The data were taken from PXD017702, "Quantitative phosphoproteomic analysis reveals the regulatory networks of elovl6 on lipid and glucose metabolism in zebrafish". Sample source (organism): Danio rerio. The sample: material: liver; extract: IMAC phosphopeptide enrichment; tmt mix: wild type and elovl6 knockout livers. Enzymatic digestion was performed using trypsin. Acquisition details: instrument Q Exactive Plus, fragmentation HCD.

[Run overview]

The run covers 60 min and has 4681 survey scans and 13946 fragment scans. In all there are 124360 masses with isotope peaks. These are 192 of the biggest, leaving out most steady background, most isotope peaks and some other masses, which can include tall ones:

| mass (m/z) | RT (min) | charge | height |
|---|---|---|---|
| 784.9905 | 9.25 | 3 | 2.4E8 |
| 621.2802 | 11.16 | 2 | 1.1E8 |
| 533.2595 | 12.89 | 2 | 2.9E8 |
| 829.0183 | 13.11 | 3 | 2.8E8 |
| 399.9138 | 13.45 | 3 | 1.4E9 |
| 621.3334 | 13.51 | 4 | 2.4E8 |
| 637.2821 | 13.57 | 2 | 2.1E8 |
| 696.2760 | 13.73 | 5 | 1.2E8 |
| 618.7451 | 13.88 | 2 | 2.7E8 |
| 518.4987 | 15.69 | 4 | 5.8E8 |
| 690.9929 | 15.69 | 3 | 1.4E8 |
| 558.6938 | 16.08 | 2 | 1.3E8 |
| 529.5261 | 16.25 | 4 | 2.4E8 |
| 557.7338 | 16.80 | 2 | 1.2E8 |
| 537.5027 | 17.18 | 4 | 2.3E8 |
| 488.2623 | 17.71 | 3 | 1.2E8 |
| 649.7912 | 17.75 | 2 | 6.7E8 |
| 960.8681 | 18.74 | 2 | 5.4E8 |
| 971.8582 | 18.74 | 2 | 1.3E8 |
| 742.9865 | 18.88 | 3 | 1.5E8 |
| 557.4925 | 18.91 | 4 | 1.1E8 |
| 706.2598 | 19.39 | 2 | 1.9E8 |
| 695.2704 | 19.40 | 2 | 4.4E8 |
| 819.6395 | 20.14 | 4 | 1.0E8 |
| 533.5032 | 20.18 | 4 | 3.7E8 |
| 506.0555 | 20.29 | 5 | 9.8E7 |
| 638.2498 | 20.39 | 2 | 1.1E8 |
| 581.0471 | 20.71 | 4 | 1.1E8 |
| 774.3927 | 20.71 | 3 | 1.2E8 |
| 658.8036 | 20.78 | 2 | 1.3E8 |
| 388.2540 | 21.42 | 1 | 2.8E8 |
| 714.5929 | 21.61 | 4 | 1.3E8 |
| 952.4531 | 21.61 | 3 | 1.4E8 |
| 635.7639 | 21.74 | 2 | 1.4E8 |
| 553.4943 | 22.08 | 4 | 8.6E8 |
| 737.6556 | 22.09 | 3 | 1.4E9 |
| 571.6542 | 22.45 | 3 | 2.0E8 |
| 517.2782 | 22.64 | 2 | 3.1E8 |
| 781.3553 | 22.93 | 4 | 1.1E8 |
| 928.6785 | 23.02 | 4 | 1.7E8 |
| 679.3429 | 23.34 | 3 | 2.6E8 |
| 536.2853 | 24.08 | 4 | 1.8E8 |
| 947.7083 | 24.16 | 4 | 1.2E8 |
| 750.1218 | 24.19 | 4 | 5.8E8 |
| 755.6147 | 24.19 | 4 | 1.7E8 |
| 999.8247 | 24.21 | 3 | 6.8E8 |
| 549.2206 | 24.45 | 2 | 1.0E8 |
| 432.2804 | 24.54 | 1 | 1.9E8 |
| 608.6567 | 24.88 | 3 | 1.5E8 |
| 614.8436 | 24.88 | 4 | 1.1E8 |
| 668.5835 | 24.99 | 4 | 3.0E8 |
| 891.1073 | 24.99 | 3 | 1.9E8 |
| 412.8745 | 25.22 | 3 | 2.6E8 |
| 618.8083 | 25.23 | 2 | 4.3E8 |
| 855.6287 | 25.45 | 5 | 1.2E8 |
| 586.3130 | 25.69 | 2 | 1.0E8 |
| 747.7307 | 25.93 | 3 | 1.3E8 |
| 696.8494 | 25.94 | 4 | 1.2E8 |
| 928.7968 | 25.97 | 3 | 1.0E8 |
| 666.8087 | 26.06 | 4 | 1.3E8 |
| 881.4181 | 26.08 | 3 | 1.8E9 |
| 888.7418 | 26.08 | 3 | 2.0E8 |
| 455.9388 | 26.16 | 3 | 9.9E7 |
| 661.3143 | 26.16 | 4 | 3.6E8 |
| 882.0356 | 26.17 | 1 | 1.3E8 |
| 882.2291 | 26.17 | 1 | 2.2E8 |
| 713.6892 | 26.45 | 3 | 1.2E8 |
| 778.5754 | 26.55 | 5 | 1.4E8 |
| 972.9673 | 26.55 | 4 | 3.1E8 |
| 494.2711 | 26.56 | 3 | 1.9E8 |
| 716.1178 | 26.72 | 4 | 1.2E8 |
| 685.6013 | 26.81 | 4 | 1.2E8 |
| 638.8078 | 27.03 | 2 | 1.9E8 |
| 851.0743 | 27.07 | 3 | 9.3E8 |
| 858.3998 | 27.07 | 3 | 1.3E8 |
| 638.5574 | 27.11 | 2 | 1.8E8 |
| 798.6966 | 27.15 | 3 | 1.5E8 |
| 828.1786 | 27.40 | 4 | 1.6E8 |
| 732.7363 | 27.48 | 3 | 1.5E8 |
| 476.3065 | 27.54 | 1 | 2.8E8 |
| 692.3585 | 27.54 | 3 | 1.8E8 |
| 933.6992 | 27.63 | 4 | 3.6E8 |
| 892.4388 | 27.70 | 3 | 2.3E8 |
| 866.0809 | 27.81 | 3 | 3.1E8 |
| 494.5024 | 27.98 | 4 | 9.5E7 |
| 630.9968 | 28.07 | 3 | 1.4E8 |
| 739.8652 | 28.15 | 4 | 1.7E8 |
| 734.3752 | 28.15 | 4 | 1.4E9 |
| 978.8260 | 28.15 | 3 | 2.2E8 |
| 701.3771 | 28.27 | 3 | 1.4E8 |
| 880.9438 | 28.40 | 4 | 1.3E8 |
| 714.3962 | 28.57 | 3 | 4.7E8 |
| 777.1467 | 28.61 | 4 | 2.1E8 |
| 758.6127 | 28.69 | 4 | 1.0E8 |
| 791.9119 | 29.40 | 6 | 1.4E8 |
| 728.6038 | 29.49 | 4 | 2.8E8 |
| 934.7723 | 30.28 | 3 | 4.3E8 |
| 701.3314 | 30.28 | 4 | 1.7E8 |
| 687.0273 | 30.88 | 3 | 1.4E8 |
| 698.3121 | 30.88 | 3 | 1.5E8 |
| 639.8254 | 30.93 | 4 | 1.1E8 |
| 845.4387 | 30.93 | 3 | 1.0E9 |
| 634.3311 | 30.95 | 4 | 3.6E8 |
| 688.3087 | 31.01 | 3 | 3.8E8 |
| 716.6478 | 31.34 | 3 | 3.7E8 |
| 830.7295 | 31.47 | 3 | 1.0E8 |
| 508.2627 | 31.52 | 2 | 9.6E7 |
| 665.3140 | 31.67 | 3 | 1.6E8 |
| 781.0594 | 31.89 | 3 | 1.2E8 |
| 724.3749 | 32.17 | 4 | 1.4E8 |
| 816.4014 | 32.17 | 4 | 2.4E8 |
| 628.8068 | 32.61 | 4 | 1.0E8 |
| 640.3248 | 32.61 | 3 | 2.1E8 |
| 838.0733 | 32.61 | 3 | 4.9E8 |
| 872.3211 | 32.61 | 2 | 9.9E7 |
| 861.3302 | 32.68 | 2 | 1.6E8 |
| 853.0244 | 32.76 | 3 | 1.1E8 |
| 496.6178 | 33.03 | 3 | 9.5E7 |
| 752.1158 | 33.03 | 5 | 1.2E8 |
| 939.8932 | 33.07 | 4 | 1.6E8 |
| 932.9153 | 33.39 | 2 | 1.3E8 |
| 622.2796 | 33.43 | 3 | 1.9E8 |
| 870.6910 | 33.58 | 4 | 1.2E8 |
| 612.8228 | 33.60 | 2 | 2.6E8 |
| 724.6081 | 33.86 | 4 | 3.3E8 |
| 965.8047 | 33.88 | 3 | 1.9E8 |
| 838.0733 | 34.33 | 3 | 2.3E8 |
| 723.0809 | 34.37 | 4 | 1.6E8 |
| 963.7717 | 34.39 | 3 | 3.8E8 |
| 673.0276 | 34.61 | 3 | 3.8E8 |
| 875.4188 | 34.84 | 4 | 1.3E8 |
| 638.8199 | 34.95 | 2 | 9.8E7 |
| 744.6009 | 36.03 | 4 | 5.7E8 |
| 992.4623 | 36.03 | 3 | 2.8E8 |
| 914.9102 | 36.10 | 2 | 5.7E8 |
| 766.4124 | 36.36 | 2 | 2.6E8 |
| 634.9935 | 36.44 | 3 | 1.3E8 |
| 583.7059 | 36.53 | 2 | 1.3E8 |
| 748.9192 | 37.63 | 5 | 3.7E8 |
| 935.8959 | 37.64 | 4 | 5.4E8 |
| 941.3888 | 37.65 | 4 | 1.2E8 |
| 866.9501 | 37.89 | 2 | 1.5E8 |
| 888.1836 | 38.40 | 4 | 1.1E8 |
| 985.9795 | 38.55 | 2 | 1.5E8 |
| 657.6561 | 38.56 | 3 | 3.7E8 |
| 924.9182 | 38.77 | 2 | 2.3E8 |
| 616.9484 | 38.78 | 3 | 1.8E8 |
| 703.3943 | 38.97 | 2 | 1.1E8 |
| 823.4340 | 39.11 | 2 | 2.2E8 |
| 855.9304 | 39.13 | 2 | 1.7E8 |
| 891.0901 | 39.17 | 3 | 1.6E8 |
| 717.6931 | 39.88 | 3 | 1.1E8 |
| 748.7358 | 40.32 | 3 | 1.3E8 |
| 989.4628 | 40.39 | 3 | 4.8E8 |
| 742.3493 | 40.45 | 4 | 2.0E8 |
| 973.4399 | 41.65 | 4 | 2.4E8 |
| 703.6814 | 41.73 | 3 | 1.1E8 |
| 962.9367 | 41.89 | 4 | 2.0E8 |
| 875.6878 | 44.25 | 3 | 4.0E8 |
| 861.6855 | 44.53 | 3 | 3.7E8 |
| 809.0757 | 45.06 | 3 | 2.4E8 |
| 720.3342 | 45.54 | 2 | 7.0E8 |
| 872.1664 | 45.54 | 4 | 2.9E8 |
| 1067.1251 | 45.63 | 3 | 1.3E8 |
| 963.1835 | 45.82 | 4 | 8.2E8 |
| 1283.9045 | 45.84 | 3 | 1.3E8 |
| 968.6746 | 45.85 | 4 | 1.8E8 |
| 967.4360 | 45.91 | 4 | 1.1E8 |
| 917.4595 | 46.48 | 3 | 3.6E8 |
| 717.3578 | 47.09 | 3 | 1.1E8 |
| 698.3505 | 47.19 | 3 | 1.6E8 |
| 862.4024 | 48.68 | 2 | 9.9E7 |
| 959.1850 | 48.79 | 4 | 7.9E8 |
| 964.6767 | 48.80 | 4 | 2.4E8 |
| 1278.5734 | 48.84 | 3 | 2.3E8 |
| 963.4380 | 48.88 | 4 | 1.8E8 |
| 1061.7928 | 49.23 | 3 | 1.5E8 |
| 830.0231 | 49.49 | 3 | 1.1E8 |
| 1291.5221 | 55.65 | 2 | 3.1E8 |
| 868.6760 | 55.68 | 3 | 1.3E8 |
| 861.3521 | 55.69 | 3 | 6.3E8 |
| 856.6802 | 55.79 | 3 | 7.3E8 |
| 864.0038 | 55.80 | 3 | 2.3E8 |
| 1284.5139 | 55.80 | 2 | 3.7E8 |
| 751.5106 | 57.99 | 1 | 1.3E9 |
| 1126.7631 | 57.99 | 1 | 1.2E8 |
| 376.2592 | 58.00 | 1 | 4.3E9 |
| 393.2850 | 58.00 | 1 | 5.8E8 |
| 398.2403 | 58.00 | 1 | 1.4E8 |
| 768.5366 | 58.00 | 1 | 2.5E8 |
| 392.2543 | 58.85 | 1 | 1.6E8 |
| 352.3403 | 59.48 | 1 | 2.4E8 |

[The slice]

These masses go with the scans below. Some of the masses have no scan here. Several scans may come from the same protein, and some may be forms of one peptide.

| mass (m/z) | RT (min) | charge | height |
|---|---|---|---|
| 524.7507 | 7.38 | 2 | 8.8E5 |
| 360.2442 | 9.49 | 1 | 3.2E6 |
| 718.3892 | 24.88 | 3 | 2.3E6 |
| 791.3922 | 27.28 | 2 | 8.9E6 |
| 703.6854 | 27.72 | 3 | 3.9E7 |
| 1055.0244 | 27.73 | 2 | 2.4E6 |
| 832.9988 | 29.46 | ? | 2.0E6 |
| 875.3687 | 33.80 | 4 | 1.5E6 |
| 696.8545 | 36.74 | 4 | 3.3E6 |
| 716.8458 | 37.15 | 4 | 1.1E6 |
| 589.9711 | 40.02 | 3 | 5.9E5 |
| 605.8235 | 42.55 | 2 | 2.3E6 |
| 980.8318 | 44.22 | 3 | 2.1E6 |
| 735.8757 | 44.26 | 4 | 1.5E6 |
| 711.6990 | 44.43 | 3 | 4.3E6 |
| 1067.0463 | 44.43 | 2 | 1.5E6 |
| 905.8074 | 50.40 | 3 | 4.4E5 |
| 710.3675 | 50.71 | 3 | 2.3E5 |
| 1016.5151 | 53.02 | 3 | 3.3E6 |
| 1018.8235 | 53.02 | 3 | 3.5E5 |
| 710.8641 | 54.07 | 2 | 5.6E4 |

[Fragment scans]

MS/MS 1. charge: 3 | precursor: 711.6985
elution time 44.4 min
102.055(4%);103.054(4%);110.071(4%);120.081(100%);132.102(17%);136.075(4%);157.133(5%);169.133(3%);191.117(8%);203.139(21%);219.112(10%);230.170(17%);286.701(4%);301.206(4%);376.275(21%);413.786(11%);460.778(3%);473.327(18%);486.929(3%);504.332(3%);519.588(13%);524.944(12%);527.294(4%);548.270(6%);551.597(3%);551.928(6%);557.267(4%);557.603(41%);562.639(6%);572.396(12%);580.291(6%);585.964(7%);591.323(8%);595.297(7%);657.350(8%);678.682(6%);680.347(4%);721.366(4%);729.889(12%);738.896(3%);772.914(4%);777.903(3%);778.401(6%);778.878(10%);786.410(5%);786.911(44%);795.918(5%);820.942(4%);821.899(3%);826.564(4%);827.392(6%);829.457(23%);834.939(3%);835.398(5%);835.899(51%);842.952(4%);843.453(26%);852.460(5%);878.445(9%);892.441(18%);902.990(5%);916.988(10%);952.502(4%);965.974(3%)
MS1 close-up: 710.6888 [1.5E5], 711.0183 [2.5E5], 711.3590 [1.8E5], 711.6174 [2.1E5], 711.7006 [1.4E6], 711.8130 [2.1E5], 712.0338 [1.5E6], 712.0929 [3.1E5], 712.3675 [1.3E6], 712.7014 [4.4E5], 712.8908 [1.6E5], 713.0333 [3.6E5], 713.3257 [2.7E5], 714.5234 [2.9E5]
Peak assignments: 132.10 is y1, 203.14 is y2, 527.29 is b4++, 591.32 is b5++, 721.37 is b7++, 778.88 is b8++, 835.90 is b9++, 892.44 is b10++, 965.97 is b11++, 826.56 is b3-H3PO4, 413.79 is b3-H3PO4++, 729.89 is b8-H3PO4++, 786.91 is b9-H3PO4++, 827.39 is b9-NH3++, 843.45 is b10-H3PO4++, 916.99 is b11-H3PO4++, 952.50 is b12-H3PO4++, 191.12 is FA-CO internal, 219.11 is FA internal, 102.06 is E immonium, 120.08 is F immonium, 230.17 is cleaved tag
Proposed peptide: [+229.1629]-RK[+229.1629]T[+79.9663]EQMEDNLFAL (almost certain, 99%)
Protein: TOM1-like protein 2 (tom1l2a, E7FC90)

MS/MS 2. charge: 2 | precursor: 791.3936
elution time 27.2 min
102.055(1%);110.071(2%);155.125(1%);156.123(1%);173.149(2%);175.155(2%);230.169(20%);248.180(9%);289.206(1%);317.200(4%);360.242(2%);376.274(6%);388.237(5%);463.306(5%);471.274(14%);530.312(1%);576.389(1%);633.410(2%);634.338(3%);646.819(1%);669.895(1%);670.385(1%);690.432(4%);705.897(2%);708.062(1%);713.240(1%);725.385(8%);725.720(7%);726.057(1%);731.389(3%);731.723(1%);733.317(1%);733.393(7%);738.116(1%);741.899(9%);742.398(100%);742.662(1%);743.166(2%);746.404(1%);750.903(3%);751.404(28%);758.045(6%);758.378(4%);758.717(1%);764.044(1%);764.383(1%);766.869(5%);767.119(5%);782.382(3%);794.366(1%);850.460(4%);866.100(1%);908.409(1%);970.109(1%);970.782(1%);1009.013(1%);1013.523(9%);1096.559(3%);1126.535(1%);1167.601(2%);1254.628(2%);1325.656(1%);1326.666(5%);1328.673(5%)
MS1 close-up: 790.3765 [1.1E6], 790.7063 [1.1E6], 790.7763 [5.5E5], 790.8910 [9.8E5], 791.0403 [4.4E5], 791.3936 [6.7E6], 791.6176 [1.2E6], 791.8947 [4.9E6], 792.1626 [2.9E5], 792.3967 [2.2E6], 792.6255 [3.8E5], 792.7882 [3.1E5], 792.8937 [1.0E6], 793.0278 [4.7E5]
Peak assignments: 376.27 is y1, 463.31 is y2, 576.39 is y3, 633.41 is y4, 690.43 is y5, 850.46 is y6, 1013.52 is y7, 317.20 is b1, 388.24 is b2, 1096.56 is y8-H3PO4, 1167.60 is y9-H3PO4, 471.27 is b3-H3PO4, 634.34 is b4-H3PO4, 794.37 is b5-H3PO4, 908.41 is b7-H3PO4, 289.21 is a1, 360.24 is a2, 742.40 is precursor-H3PO4++, 782.38 is precursor-H2O++, 230.17 is cleaved tag
Proposed peptide: [+229.1629]-SAT[+79.9663]YC[+57.0215]GGLSK[+229.1629] (almost certain, 99%)
Protein: Rhophilin-2 (rhpn2, Q6TNR1)

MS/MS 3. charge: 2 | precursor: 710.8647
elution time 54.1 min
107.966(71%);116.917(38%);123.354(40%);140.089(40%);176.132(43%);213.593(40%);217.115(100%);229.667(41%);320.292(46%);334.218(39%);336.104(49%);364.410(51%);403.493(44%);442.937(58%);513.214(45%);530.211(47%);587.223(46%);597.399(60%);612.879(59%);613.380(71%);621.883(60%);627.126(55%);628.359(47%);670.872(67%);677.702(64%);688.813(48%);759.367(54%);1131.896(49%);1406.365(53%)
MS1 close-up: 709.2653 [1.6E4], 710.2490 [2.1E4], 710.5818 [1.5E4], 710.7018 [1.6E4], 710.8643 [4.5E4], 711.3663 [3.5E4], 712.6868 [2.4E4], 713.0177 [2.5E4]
Peak assignments: no ion series assigned
Proposed peptide: none found

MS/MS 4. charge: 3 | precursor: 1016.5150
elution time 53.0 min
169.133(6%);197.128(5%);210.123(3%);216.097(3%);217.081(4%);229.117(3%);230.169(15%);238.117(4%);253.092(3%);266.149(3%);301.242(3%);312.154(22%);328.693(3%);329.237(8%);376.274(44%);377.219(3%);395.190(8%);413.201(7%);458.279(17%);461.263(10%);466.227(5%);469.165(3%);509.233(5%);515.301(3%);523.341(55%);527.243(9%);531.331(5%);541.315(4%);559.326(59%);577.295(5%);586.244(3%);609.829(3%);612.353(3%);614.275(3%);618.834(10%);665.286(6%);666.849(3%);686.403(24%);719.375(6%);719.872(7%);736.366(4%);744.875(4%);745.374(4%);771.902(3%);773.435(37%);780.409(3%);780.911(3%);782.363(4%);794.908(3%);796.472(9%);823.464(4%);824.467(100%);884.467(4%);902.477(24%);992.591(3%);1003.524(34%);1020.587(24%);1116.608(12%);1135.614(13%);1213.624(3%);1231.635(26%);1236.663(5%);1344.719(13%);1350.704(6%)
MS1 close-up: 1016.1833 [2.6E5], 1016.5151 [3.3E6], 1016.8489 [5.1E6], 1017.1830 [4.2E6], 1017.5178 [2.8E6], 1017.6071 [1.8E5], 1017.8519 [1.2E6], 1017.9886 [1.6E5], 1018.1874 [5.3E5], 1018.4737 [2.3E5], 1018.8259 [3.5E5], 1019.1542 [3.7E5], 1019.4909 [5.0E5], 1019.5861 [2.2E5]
Peak assignments: 376.27 is y1, 523.34 is y2, 686.40 is y3, 773.44 is y4, 902.48 is y5, 1003.52 is y6, 1116.61 is y7, 1231.64 is y8, 1344.72 is y9, 329.24 is b1, 458.28 is b2, 559.33 is b3, 824.47 is b6, 1020.59 is b8, 1135.61 is b9, 1236.66 is b10, 1350.70 is b11, 884.47 is y5-H2O, 1213.62 is y8-H2O, 541.32 is b3-H2O, 301.24 is a1, 531.33 is a3, 796.47 is a6, 992.59 is a8, 169.13 is PV-CO internal, 197.13 is PV internal, 216.10 is TN internal, 217.08 is DT internal, 229.12 is ID internal, 266.15 is PPA internal, 312.15 is PVD internal, 413.20 is PVDT internal, 527.24 is PVDTN internal, 577.30 is PPAPVD internal, 614.28 is PVDTNS internal, 230.17 is cleaved tag
Proposed peptide: [+229.1629]-VETPPAPVDTNSS[+79.9663]VIDLTESYFK[+229.1629] (more likely than not, 75%); else [+229.1629]-VETPPAPVDTNS[+79.9663]SVIDLTESYFK[+229.1629] (less likely, 25%)
Protein: Pannexin 1 (panx1a, Q7ZUN0)

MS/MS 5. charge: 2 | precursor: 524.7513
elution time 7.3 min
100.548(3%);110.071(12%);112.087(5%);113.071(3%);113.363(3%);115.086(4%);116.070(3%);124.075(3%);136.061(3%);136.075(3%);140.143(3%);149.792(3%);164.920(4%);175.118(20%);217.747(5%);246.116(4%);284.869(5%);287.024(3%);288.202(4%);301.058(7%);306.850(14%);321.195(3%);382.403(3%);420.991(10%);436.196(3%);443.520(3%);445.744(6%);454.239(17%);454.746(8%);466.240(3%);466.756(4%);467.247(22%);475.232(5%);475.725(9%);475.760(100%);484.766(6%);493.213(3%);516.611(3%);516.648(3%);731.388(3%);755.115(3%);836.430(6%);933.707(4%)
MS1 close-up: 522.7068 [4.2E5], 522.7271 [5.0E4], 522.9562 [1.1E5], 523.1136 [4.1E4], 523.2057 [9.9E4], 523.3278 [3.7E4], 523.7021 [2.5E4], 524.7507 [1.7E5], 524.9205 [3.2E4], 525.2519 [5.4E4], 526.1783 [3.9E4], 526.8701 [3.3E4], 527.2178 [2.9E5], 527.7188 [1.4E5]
Peak assignments: no ion series assigned
Proposed peptide: none found

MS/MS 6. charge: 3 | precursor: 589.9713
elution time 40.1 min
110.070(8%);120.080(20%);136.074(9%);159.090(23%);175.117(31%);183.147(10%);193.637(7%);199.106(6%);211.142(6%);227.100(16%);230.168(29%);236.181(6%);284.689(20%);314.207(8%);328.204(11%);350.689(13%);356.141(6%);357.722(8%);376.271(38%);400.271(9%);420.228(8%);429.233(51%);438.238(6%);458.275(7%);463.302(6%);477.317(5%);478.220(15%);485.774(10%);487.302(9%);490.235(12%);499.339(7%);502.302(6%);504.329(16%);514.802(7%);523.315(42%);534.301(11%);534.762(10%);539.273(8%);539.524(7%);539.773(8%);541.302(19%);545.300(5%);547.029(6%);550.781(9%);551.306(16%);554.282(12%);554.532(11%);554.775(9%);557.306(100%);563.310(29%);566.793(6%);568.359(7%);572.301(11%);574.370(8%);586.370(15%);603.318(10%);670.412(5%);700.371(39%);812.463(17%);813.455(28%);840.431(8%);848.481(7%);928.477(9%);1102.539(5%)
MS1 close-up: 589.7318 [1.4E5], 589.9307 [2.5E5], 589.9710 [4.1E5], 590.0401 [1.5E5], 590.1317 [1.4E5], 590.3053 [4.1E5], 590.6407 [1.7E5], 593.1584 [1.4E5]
Peak assignments: 175.12 is y1, 490.24 is y3, 603.32 is y4, 700.37 is y5, 350.69 is y5++, 813.46 is y6, 928.48 is y7, 1102.54 is y9, 193.64 is b1++, 478.22 is b6++, 534.76 is b7++, 284.69 is b3-H3PO4++, 328.20 is b4-H3PO4++, 429.23 is b6-H3PO4++, 485.77 is b7-H3PO4++, 534.30 is b8-H3PO4++, 557.31 is precursor-H3PO4+++, 183.15 is LP-CO internal, 211.14 is LP internal, 159.09 is W immonium, 230.17 is cleaved tag
Proposed peptide: [+229.1629]-RLS[+79.9663]SSDLPLWER (almost certain, 98%)
Protein: Ras association domain-containing protein 6 isoform X1 (rassf6, A0A8M3B355)

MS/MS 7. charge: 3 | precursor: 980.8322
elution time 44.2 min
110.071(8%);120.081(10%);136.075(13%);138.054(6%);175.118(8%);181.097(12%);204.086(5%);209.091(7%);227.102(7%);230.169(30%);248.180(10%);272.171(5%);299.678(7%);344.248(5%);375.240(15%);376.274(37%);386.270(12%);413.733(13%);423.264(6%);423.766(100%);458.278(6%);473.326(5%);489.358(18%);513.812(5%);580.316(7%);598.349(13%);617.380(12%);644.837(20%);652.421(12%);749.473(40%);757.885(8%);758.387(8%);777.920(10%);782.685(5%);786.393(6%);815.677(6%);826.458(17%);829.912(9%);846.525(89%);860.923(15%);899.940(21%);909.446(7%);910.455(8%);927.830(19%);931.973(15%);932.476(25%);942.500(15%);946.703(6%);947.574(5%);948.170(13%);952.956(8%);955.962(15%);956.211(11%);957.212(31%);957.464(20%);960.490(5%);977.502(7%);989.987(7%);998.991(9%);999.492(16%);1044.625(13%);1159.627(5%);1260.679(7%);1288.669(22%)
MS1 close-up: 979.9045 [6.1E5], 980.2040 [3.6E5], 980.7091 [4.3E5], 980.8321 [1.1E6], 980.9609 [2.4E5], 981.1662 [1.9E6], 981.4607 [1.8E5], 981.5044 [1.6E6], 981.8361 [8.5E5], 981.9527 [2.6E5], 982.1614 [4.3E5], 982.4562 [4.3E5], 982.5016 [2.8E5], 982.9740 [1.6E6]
Peak assignments: 376.27 is y1, 489.36 is y2, 652.42 is y3, 749.47 is y4, 375.24 is y4++, 846.53 is y5, 423.77 is y5++, 947.57 is y6, 1044.63 is y7, 386.27 is b1, 598.35 is b3, 299.68 is b3++, 826.46 is b5, 413.73 is b5++, 1159.63 is b8, 580.32 is b8++, 1288.67 is b9, 644.84 is b9++, 757.89 is b11++, 786.39 is b12++, 829.91 is b13++, 513.81 is y7-H2O++, 777.92 is y13-H3PO4++, 899.94 is b15-H3PO4++, 998.99 is b17-H3PO4++, 1260.68 is a9, 948.17 is precursor-H3PO4+++, 209.09 is EP-H2O internal, 227.10 is EP internal, 136.08 is Y immonium, 230.17 is cleaved tag, 758.39 is b11++ 13C, 999.49 is b17-H3PO4++ 13C
Proposed peptide: [+229.1629]-RPDLDLGYEPEGSAS[+79.9663]PTPPYLK[+229.1629] (almost certain, 98%)
Protein: Axin-1 (axin1, P57094)

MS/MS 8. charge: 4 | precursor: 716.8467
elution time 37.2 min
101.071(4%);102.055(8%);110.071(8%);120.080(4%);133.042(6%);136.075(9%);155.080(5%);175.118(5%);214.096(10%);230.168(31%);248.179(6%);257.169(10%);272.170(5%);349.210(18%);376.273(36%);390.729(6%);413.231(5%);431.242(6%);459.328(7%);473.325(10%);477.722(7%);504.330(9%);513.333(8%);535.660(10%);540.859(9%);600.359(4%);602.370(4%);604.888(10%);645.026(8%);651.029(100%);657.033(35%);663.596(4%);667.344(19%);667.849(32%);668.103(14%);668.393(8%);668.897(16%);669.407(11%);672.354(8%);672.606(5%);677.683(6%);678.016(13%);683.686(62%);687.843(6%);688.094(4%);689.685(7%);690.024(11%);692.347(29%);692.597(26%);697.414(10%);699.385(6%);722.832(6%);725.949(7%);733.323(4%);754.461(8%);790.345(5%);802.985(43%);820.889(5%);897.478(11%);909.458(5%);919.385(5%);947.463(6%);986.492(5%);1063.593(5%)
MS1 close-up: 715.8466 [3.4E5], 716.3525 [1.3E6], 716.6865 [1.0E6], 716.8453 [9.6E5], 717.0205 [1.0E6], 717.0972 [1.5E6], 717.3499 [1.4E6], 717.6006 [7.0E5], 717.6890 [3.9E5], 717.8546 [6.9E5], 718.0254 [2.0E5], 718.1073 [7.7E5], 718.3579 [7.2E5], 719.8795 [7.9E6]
Peak assignments: 376.27 is y1, 513.33 is y2, 257.17 is y2++, 600.36 is y3, 697.41 is y4, 349.21 is y4++, 722.83 is b11++, 390.73 is y5-H3PO4++, 820.89 is b13-H2O++, 909.46 is b15-H3PO4++, 692.35 is precursor-H3PO4++++, 101.07 is Q immonium, 102.06 is E immonium, 110.07 is H immonium, 120.08 is F immonium, 230.17 is cleaved tag, 692.60 is precursor-H3PO4++++ 13C
Proposed peptide: [+229.1629]-LS[+79.9663]GTAARSFEDLTEQAT[+79.9663]PSHK[+229.1629] (less likely, 30%); else [+229.1629]-LSGTAARS[+79.9663]FEDLTEQAT[+79.9663]PSHK[+229.1629] (less likely, 20%); else [+229.1629]-LSGT[+79.9663]AARSFEDLTEQAT[+79.9663]PSHK[+229.1629] (less likely, 15%); else [+229.1629]-LS[+79.9663]GTAARSFEDLT[+79.9663]EQATPSHK[+229.1629] (less likely, 5%); else another sequence or form (less likely, 30%)
Protein: A disintegrin and metalloproteinase domain 17a (adam17a, Q6PFU9), if the peptide is right

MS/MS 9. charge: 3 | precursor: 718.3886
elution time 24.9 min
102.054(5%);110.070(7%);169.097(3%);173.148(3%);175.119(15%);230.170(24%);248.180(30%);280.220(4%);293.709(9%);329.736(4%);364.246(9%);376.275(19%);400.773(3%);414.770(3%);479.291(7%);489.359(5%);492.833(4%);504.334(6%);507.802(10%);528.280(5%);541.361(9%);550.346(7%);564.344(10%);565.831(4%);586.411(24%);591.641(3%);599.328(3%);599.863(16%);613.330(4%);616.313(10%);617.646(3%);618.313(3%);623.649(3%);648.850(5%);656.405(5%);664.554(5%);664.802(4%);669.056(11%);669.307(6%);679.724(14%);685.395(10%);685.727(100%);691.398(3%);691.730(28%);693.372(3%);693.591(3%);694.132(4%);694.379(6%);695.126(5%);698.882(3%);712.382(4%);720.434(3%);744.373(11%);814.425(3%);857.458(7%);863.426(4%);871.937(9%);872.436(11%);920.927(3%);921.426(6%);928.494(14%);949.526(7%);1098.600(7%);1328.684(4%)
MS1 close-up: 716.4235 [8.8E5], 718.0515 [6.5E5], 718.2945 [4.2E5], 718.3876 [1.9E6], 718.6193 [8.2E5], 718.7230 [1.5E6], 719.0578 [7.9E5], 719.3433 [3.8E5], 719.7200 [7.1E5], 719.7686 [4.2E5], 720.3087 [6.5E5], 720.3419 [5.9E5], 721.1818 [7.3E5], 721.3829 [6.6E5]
Peak assignments: 175.12 is y1, 616.31 is y6, 744.37 is y7, 857.46 is y8, 928.49 is y9, 1098.60 is y11, 1328.68 is y13, 329.74 is b2++, 528.28 is b5++, 613.33 is b7++, 648.85 is b8++, 364.25 is b3-H3PO4++, 414.77 is b4-H3PO4++, 479.29 is b5-H3PO4++, 507.80 is b6-H3PO4++, 564.34 is b7-H3PO4++, 599.86 is b8-H3PO4++, 656.41 is b9-H3PO4++, 720.43 is b10-H3PO4++, 685.73 is precursor-H3PO4+++, 712.38 is precursor-H2O+++, 102.05 is E immonium, 230.17 is cleaved tag
Proposed peptide: [+229.1629]-K[+229.1629]AS[+79.9663]TEGIAIQGQQGAR (almost certain, 98%)
Protein: Nuclear pore complex protein Nup205 isoform X1 (nup205, A0A8M9PFD6)

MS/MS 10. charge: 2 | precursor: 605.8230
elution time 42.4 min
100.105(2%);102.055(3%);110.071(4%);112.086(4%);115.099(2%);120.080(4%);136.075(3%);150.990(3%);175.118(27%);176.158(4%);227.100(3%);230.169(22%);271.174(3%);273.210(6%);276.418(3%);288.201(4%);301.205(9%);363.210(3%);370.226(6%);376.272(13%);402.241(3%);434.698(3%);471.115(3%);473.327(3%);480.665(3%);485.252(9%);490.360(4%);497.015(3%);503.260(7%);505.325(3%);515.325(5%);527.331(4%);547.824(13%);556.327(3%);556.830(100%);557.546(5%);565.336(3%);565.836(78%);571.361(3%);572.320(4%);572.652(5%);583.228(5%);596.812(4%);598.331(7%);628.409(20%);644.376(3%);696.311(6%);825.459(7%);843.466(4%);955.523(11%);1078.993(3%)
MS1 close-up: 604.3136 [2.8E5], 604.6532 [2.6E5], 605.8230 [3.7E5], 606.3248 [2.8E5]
Peak assignments: 175.12 is y1, 288.20 is y2, 402.24 is y3, 515.33 is y4, 628.41 is y5, 301.21 is b1, 583.23 is b3, 696.31 is b4, 271.17 is y2-NH3, 370.23 is b2-H3PO4, 485.25 is b3-H3PO4, 598.33 is b4-H3PO4, 825.46 is b6-H3PO4, 273.21 is a1, 556.83 is precursor-H3PO4++, 596.81 is precursor-H2O++, 112.09 is R-NH3 immonium, 230.17 is cleaved tag
Proposed peptide: [+229.1629]-AS[+79.9663]DLLNLR (almost certain, 99%)
Protein: transketolase (tktb, Q6PHI8)

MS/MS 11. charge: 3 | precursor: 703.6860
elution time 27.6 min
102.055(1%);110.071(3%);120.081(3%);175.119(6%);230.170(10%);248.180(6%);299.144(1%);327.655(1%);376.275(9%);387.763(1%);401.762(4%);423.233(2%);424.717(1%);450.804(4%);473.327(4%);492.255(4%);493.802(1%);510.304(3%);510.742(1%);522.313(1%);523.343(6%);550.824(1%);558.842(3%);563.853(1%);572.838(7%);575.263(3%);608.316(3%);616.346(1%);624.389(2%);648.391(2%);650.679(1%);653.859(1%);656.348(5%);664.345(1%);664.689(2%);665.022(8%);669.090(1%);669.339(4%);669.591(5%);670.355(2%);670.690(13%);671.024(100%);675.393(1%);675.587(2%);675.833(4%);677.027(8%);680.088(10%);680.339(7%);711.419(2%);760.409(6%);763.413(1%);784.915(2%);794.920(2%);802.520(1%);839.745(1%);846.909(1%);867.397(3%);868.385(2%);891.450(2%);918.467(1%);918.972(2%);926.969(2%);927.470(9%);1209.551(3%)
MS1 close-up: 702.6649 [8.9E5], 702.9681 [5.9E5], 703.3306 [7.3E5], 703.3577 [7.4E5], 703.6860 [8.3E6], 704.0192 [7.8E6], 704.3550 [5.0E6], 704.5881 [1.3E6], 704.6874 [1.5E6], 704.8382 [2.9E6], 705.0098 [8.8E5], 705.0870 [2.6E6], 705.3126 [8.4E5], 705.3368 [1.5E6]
Peak assignments: 175.12 is y1, 423.23 is y3, 802.52 is b4, 401.76 is b4++, 493.80 is b6++, 522.31 is b7++, 572.84 is b8++, 760.41 is b11++, 492.26 is y4-H3PO4, 867.40 is y7-H3PO4, 1209.55 is y11-H3PO4, 794.92 is b12-H3PO4++, 918.97 is b14-H3PO4++, 671.02 is precursor-H3PO4+++, 120.08 is F immonium, 230.17 is cleaved tag
Proposed peptide: [+229.1629]-GTGK[+229.1629]PSGTPYDS[+79.9663]FTR (almost certain, 98%)
Protein: Poliovirus receptor (si:ch73-22o12.1, A0ACD6B5L7)

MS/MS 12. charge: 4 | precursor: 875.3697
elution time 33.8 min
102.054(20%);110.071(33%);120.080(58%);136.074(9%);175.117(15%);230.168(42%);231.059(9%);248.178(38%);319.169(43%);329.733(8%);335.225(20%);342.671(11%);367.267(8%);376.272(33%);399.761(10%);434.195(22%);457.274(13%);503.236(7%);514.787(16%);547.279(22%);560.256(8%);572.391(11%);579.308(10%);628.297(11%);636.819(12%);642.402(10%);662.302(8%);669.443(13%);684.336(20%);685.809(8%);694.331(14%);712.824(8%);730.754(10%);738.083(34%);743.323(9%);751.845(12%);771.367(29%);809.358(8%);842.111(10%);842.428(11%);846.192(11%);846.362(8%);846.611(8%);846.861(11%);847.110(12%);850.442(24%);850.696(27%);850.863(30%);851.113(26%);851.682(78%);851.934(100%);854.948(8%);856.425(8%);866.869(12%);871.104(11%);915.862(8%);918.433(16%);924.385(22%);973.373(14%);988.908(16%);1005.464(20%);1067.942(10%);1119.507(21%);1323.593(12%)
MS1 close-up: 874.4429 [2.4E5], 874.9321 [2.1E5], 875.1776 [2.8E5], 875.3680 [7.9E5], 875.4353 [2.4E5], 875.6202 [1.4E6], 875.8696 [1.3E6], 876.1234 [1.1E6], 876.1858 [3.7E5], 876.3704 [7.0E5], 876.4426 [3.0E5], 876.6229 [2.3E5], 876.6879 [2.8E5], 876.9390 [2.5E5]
Peak assignments: 175.12 is y1, 319.17 is y3, 434.20 is y4, 547.28 is y5, 684.34 is y6, 342.67 is y6++, 771.37 is y7, 918.43 is y8, 1005.46 is y9, 503.24 is y9++, 1119.51 is y10, 560.26 is y10++, 1323.59 is y12, 662.30 is y12++, 712.82 is y13++, 329.73 is b2++, 628.30 is b7++, 685.81 is b8++, 743.32 is b9++, 915.86 is b12++, 973.37 is b13++, 399.76 is b4-H3PO4++, 457.27 is b5-H3PO4++, 514.79 is b6-H3PO4++, 579.31 is b7-H3PO4++, 636.82 is b8-H3PO4++, 694.33 is b9-H3PO4++, 751.85 is b10-H3PO4++, 809.36 is b11-H3PO4++, 866.87 is b12-H3PO4++, 924.39 is b13-H3PO4++, 988.91 is b14-H3PO4++, 1067.94 is b16-H3PO4++, 850.86 is precursor-H3PO4++++, 871.10 is precursor-NH3++++, 231.06 is DD internal, 102.05 is E immonium, 110.07 is H immonium, 120.08 is F immonium, 230.17 is cleaved tag, 851.11 is precursor-H3PO4++++ 13C
Proposed peptide: [+229.1629]-K[+229.1629]AAS[+79.9663]DDEDDDDDDETGFNSFSHLDSGR (almost certain, 99%)
Protein: DNA topoisomerase 2 (top2b, Q1LUT2)

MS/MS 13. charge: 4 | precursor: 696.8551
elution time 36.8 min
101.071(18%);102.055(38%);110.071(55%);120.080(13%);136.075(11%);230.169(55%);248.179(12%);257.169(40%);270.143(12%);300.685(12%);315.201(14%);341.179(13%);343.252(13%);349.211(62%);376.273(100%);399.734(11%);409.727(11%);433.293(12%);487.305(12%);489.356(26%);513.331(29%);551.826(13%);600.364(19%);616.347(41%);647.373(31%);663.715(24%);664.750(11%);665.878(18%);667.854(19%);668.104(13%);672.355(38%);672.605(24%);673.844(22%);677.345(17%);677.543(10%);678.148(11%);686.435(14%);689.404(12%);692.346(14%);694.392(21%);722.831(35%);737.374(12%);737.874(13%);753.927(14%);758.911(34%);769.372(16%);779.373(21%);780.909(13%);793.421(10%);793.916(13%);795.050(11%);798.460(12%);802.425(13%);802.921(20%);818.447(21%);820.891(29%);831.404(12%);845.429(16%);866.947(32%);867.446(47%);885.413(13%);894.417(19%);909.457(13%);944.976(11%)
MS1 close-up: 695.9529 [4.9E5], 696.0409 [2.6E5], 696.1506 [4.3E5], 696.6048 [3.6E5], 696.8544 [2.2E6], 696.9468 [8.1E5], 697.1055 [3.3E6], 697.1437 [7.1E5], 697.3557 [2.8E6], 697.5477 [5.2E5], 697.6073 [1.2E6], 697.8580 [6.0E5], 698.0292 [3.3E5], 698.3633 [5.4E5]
Peak assignments: 376.27 is y1, 513.33 is y2, 257.17 is y2++, 600.36 is y3, 300.69 is y3++, 349.21 is y4++, 798.46 is y5, 399.73 is y5++, 343.25 is b1, 487.31 is b3, 722.83 is b11++, 779.37 is b12++, 894.42 is b14++, 673.84 is b11-H3PO4++, 780.91 is b13-H3PO4++, 820.89 is b13-H2O++, 845.43 is b14-H3PO4++, 885.41 is b14-H2O++, 909.46 is b15-H3PO4++, 944.98 is b16-H3PO4++, 672.36 is precursor-H3PO4++++, 692.35 is precursor-H2O++++, 270.14 is ATP internal, 101.07 is Q immonium, 102.06 is E immonium, 110.07 is H immonium, 120.08 is F immonium, 230.17 is cleaved tag, 672.61 is precursor-H3PO4++++ 13C
Proposed peptide: [+229.1629]-LSGT[+79.9663]AARSFEDLTEQATPSHK[+229.1629] (about even, 60%); else [+229.1629]-LSGTAARS[+79.9663]FEDLTEQATPSHK[+229.1629] (less likely, 30%); else [+229.1629]-LS[+79.9663]GTAARSFEDLTEQATPSHK[+229.1629] (less likely, 10%)
Protein: A disintegrin and metalloproteinase domain 17a (adam17a, Q6PFU9)

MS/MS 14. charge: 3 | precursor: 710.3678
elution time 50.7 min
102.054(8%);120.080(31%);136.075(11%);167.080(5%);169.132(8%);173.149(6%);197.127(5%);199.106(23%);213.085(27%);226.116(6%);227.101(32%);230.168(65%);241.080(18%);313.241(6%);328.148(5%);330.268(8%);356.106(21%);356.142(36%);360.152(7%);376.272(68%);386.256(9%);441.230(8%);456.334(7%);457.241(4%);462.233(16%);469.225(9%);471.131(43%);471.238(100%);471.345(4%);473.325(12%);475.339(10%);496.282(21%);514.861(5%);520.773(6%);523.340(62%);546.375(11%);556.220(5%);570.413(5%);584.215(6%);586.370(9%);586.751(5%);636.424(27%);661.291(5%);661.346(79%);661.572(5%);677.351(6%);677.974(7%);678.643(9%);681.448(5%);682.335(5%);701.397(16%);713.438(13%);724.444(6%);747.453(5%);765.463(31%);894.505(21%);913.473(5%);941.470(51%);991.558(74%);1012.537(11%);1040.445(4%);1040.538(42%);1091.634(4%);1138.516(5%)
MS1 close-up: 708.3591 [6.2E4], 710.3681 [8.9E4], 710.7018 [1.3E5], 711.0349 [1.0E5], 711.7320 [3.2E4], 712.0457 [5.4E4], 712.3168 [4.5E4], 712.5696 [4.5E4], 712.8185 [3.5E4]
Peak assignments: 376.27 is y1, 523.34 is y2, 636.42 is y3, 765.46 is y4, 894.51 is y5, 991.56 is y6, 496.28 is y6++, 724.44 is y8++, 1138.52 is b7, 747.45 is y4-H2O, 241.08 is b2-H3PO4, 356.11 is b3-H3PO4, 471.13 is b4-H3PO4, 584.22 is b5-H3PO4, 941.47 is b6-H3PO4, 471.24 is b6-H3PO4++, 1040.54 is b7-H3PO4, 520.77 is b7-H3PO4++, 169.13 is VP-CO internal, 197.13 is VP internal, 199.11 is PE-CO internal, 227.10 is PE internal, 356.14 is PEE internal, 469.23 is PEEL internal, 471.35 is LK[+229.1629] internal, 570.41 is LK[+229.1629]V internal, 586.37 is DLK[+229.1629] internal, 701.40 is DDLK[+229.1629] internal, 102.05 is E immonium, 120.08 is F immonium, 230.17 is cleaved tag
Proposed peptide: [+42.0106]-S[+79.9663]EDDLK[+229.1629]VPEELFK[+229.1629] (almost certain, 99%)
Protein: PAX-interacting protein 1 (paxip1, Q5XIY8)

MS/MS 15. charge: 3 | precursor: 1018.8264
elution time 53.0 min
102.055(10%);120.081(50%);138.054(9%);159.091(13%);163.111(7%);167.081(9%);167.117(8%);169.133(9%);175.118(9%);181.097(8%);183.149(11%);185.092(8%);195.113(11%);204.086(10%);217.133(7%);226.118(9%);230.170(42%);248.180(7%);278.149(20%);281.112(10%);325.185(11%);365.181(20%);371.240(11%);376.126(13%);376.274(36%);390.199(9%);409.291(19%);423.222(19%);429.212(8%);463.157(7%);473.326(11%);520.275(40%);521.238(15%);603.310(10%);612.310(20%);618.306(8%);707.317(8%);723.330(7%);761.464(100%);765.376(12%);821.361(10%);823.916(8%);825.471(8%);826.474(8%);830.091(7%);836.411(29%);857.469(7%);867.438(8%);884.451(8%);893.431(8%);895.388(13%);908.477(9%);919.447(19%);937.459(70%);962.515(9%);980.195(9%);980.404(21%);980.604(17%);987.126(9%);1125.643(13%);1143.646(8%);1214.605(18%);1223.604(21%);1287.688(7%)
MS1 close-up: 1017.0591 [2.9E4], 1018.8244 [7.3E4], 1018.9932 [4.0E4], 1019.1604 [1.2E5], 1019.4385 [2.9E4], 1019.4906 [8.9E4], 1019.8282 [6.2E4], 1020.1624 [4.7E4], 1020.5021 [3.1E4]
Peak assignments: 175.12 is y1, 371.24 is y3, 761.46 is y7, 1223.60 is y11, 612.31 is y11++, 618.31 is b3, 765.38 is b4, 836.41 is b5, 937.46 is b6, 1125.64 is y11-H3PO4, 603.31 is y11-H2O++, 919.45 is b6-H2O, 1214.61 is b9-H3PO4, 167.08 is PS-H2O internal, 167.12 is PP-CO internal, 185.09 is PS internal, 195.11 is PP internal, 376.13 is PPT[+79.9663] internal, 423.22 is PPLD internal, 463.16 is PPST[+79.9663] internal, 520.28 is PPPLD internal, 120.08 is F immonium, 159.09 is W immonium, 230.17 is cleaved tag
Proposed peptide: [+229.1629]-DWSFATPPT[+79.9663]PPPLDPPST[+79.9663]PPPVPVR (about even, 50%); else [+229.1629]-DWSFATPPT[+79.9663]PPPLDPPS[+79.9663]TPPPVPVR (less likely, 35%)
Protein: Uncharacterized protein bcorl1 isoform X1 (bcorl1, A0AC58H8E5)

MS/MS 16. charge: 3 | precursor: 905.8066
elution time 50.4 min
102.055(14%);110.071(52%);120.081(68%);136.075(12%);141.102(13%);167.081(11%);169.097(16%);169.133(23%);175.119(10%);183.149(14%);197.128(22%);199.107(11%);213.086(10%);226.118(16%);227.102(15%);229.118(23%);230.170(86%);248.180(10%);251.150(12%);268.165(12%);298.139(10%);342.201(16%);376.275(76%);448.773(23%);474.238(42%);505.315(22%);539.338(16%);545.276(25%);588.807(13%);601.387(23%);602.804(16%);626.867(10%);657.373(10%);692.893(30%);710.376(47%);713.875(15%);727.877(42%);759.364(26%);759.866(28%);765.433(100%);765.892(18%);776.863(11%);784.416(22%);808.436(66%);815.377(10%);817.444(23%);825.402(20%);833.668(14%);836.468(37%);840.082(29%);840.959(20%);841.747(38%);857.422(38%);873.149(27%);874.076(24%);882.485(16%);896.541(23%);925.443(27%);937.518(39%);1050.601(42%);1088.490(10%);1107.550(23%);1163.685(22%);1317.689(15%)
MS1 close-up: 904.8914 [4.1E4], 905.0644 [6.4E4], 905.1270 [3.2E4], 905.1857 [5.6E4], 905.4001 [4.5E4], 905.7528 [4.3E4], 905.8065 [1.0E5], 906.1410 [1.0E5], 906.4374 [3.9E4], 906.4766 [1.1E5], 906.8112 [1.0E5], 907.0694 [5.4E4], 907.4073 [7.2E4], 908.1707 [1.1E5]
Peak assignments: 376.28 is y1, 539.34 is y2, 765.43 is y4, 836.47 is y5, 937.52 is y6, 1050.60 is y7, 1163.69 is y8, 474.24 is b2, 545.28 is b3, 925.44 is b7, 776.86 is b12++, 1107.55 is b9-H3PO4, 1317.69 is b11-H3PO4, 727.88 is b12-H3PO4++, 784.42 is b13-H3PO4++, 840.96 is b14-H3PO4++, 873.15 is precursor-H3PO4+++, 298.14 is APE internal, 102.06 is E immonium, 110.07 is H immonium, 136.08 is Y immonium, 230.17 is cleaved tag
Proposed peptide: [+229.1629]-EDAPPADLS[+79.9663]PIHLLTAPEYK[+229.1629] (almost certain, 99%)
Protein: transketolase (tktb, Q6PHI8)

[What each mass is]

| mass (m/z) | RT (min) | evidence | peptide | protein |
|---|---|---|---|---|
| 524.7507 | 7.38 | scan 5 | no label | - |
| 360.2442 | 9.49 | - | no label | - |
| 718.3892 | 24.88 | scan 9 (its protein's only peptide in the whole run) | [+229.1629]-K[+229.1629]AS[+79.9663]TEGIAIQGQQGAR | nup205 (rests on one peptide) |
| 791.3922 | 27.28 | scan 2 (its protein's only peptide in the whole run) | [+229.1629]-SAT[+79.9663]YC[+57.0215]GGLSK[+229.1629] | rhpn2 (rests on one peptide) |
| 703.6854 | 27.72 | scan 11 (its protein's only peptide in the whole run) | [+229.1629]-GTGK[+229.1629]PSGTPYDS[+79.9663]FTR | si:ch73-22o12.1 (rests on one peptide) |
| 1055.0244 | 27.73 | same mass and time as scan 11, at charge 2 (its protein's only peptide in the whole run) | [+229.1629]-GTGK[+229.1629]PSGTPYDS[+79.9663]FTR | si:ch73-22o12.1 (rests on one peptide) |
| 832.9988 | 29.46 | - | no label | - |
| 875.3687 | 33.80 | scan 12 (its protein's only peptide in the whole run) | [+229.1629]-K[+229.1629]AAS[+79.9663]DDEDDDDDDETGFNSFSHLDSGR | top2b (rests on one peptide) |
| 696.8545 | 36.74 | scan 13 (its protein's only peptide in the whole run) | [+229.1629]-LSGT[+79.9663]AARSFEDLTEQATPSHK[+229.1629] (site uncertain) | adam17a (rests on one peptide) |
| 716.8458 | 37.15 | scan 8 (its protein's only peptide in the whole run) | [+229.1629]-LS[+79.9663]GTAARSFEDLTEQAT[+79.9663]PSHK[+229.1629] (only a guess) | adam17a, if the peptide is right (rests on one peptide) |
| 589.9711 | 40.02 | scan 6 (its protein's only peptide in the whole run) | [+229.1629]-RLS[+79.9663]SSDLPLWER | rassf6 (rests on one peptide) |
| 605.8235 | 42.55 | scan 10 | [+229.1629]-AS[+79.9663]DLLNLR | tktb |
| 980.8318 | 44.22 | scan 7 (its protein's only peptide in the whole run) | [+229.1629]-RPDLDLGYEPEGSAS[+79.9663]PTPPYLK[+229.1629] | axin1 (rests on one peptide) |
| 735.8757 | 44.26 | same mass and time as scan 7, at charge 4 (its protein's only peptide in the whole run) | [+229.1629]-RPDLDLGYEPEGSAS[+79.9663]PTPPYLK[+229.1629] | axin1 (rests on one peptide) |
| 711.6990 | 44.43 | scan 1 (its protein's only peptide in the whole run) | [+229.1629]-RK[+229.1629]T[+79.9663]EQMEDNLFAL | tom1l2a (rests on one peptide) |
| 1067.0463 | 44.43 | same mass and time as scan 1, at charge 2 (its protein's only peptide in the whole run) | [+229.1629]-RK[+229.1629]T[+79.9663]EQMEDNLFAL | tom1l2a (rests on one peptide) |
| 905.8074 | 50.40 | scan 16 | [+229.1629]-EDAPPADLS[+79.9663]PIHLLTAPEYK[+229.1629] | tktb |
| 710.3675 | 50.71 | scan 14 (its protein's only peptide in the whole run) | [+42.0106]-S[+79.9663]EDDLK[+229.1629]VPEELFK[+229.1629] | paxip1 (rests on one peptide) |
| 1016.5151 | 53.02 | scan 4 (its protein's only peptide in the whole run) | [+229.1629]-VETPPAPVDTNSS[+79.9663]VIDLTESYFK[+229.1629] (site uncertain) | panx1a (rests on one peptide) |
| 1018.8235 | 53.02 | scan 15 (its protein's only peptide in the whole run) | [+229.1629]-DWSFATPPT[+79.9663]PPPLDPPST[+79.9663]PPPVPVR (site uncertain) | bcorl1 (rests on one peptide) |
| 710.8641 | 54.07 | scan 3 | no label | - |

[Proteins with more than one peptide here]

- Scans 10 and 16: 2 peptides of transketolase (tktb, Q6PHI8). These scans cover residues 93-100 and 294-313 of its 625 residues.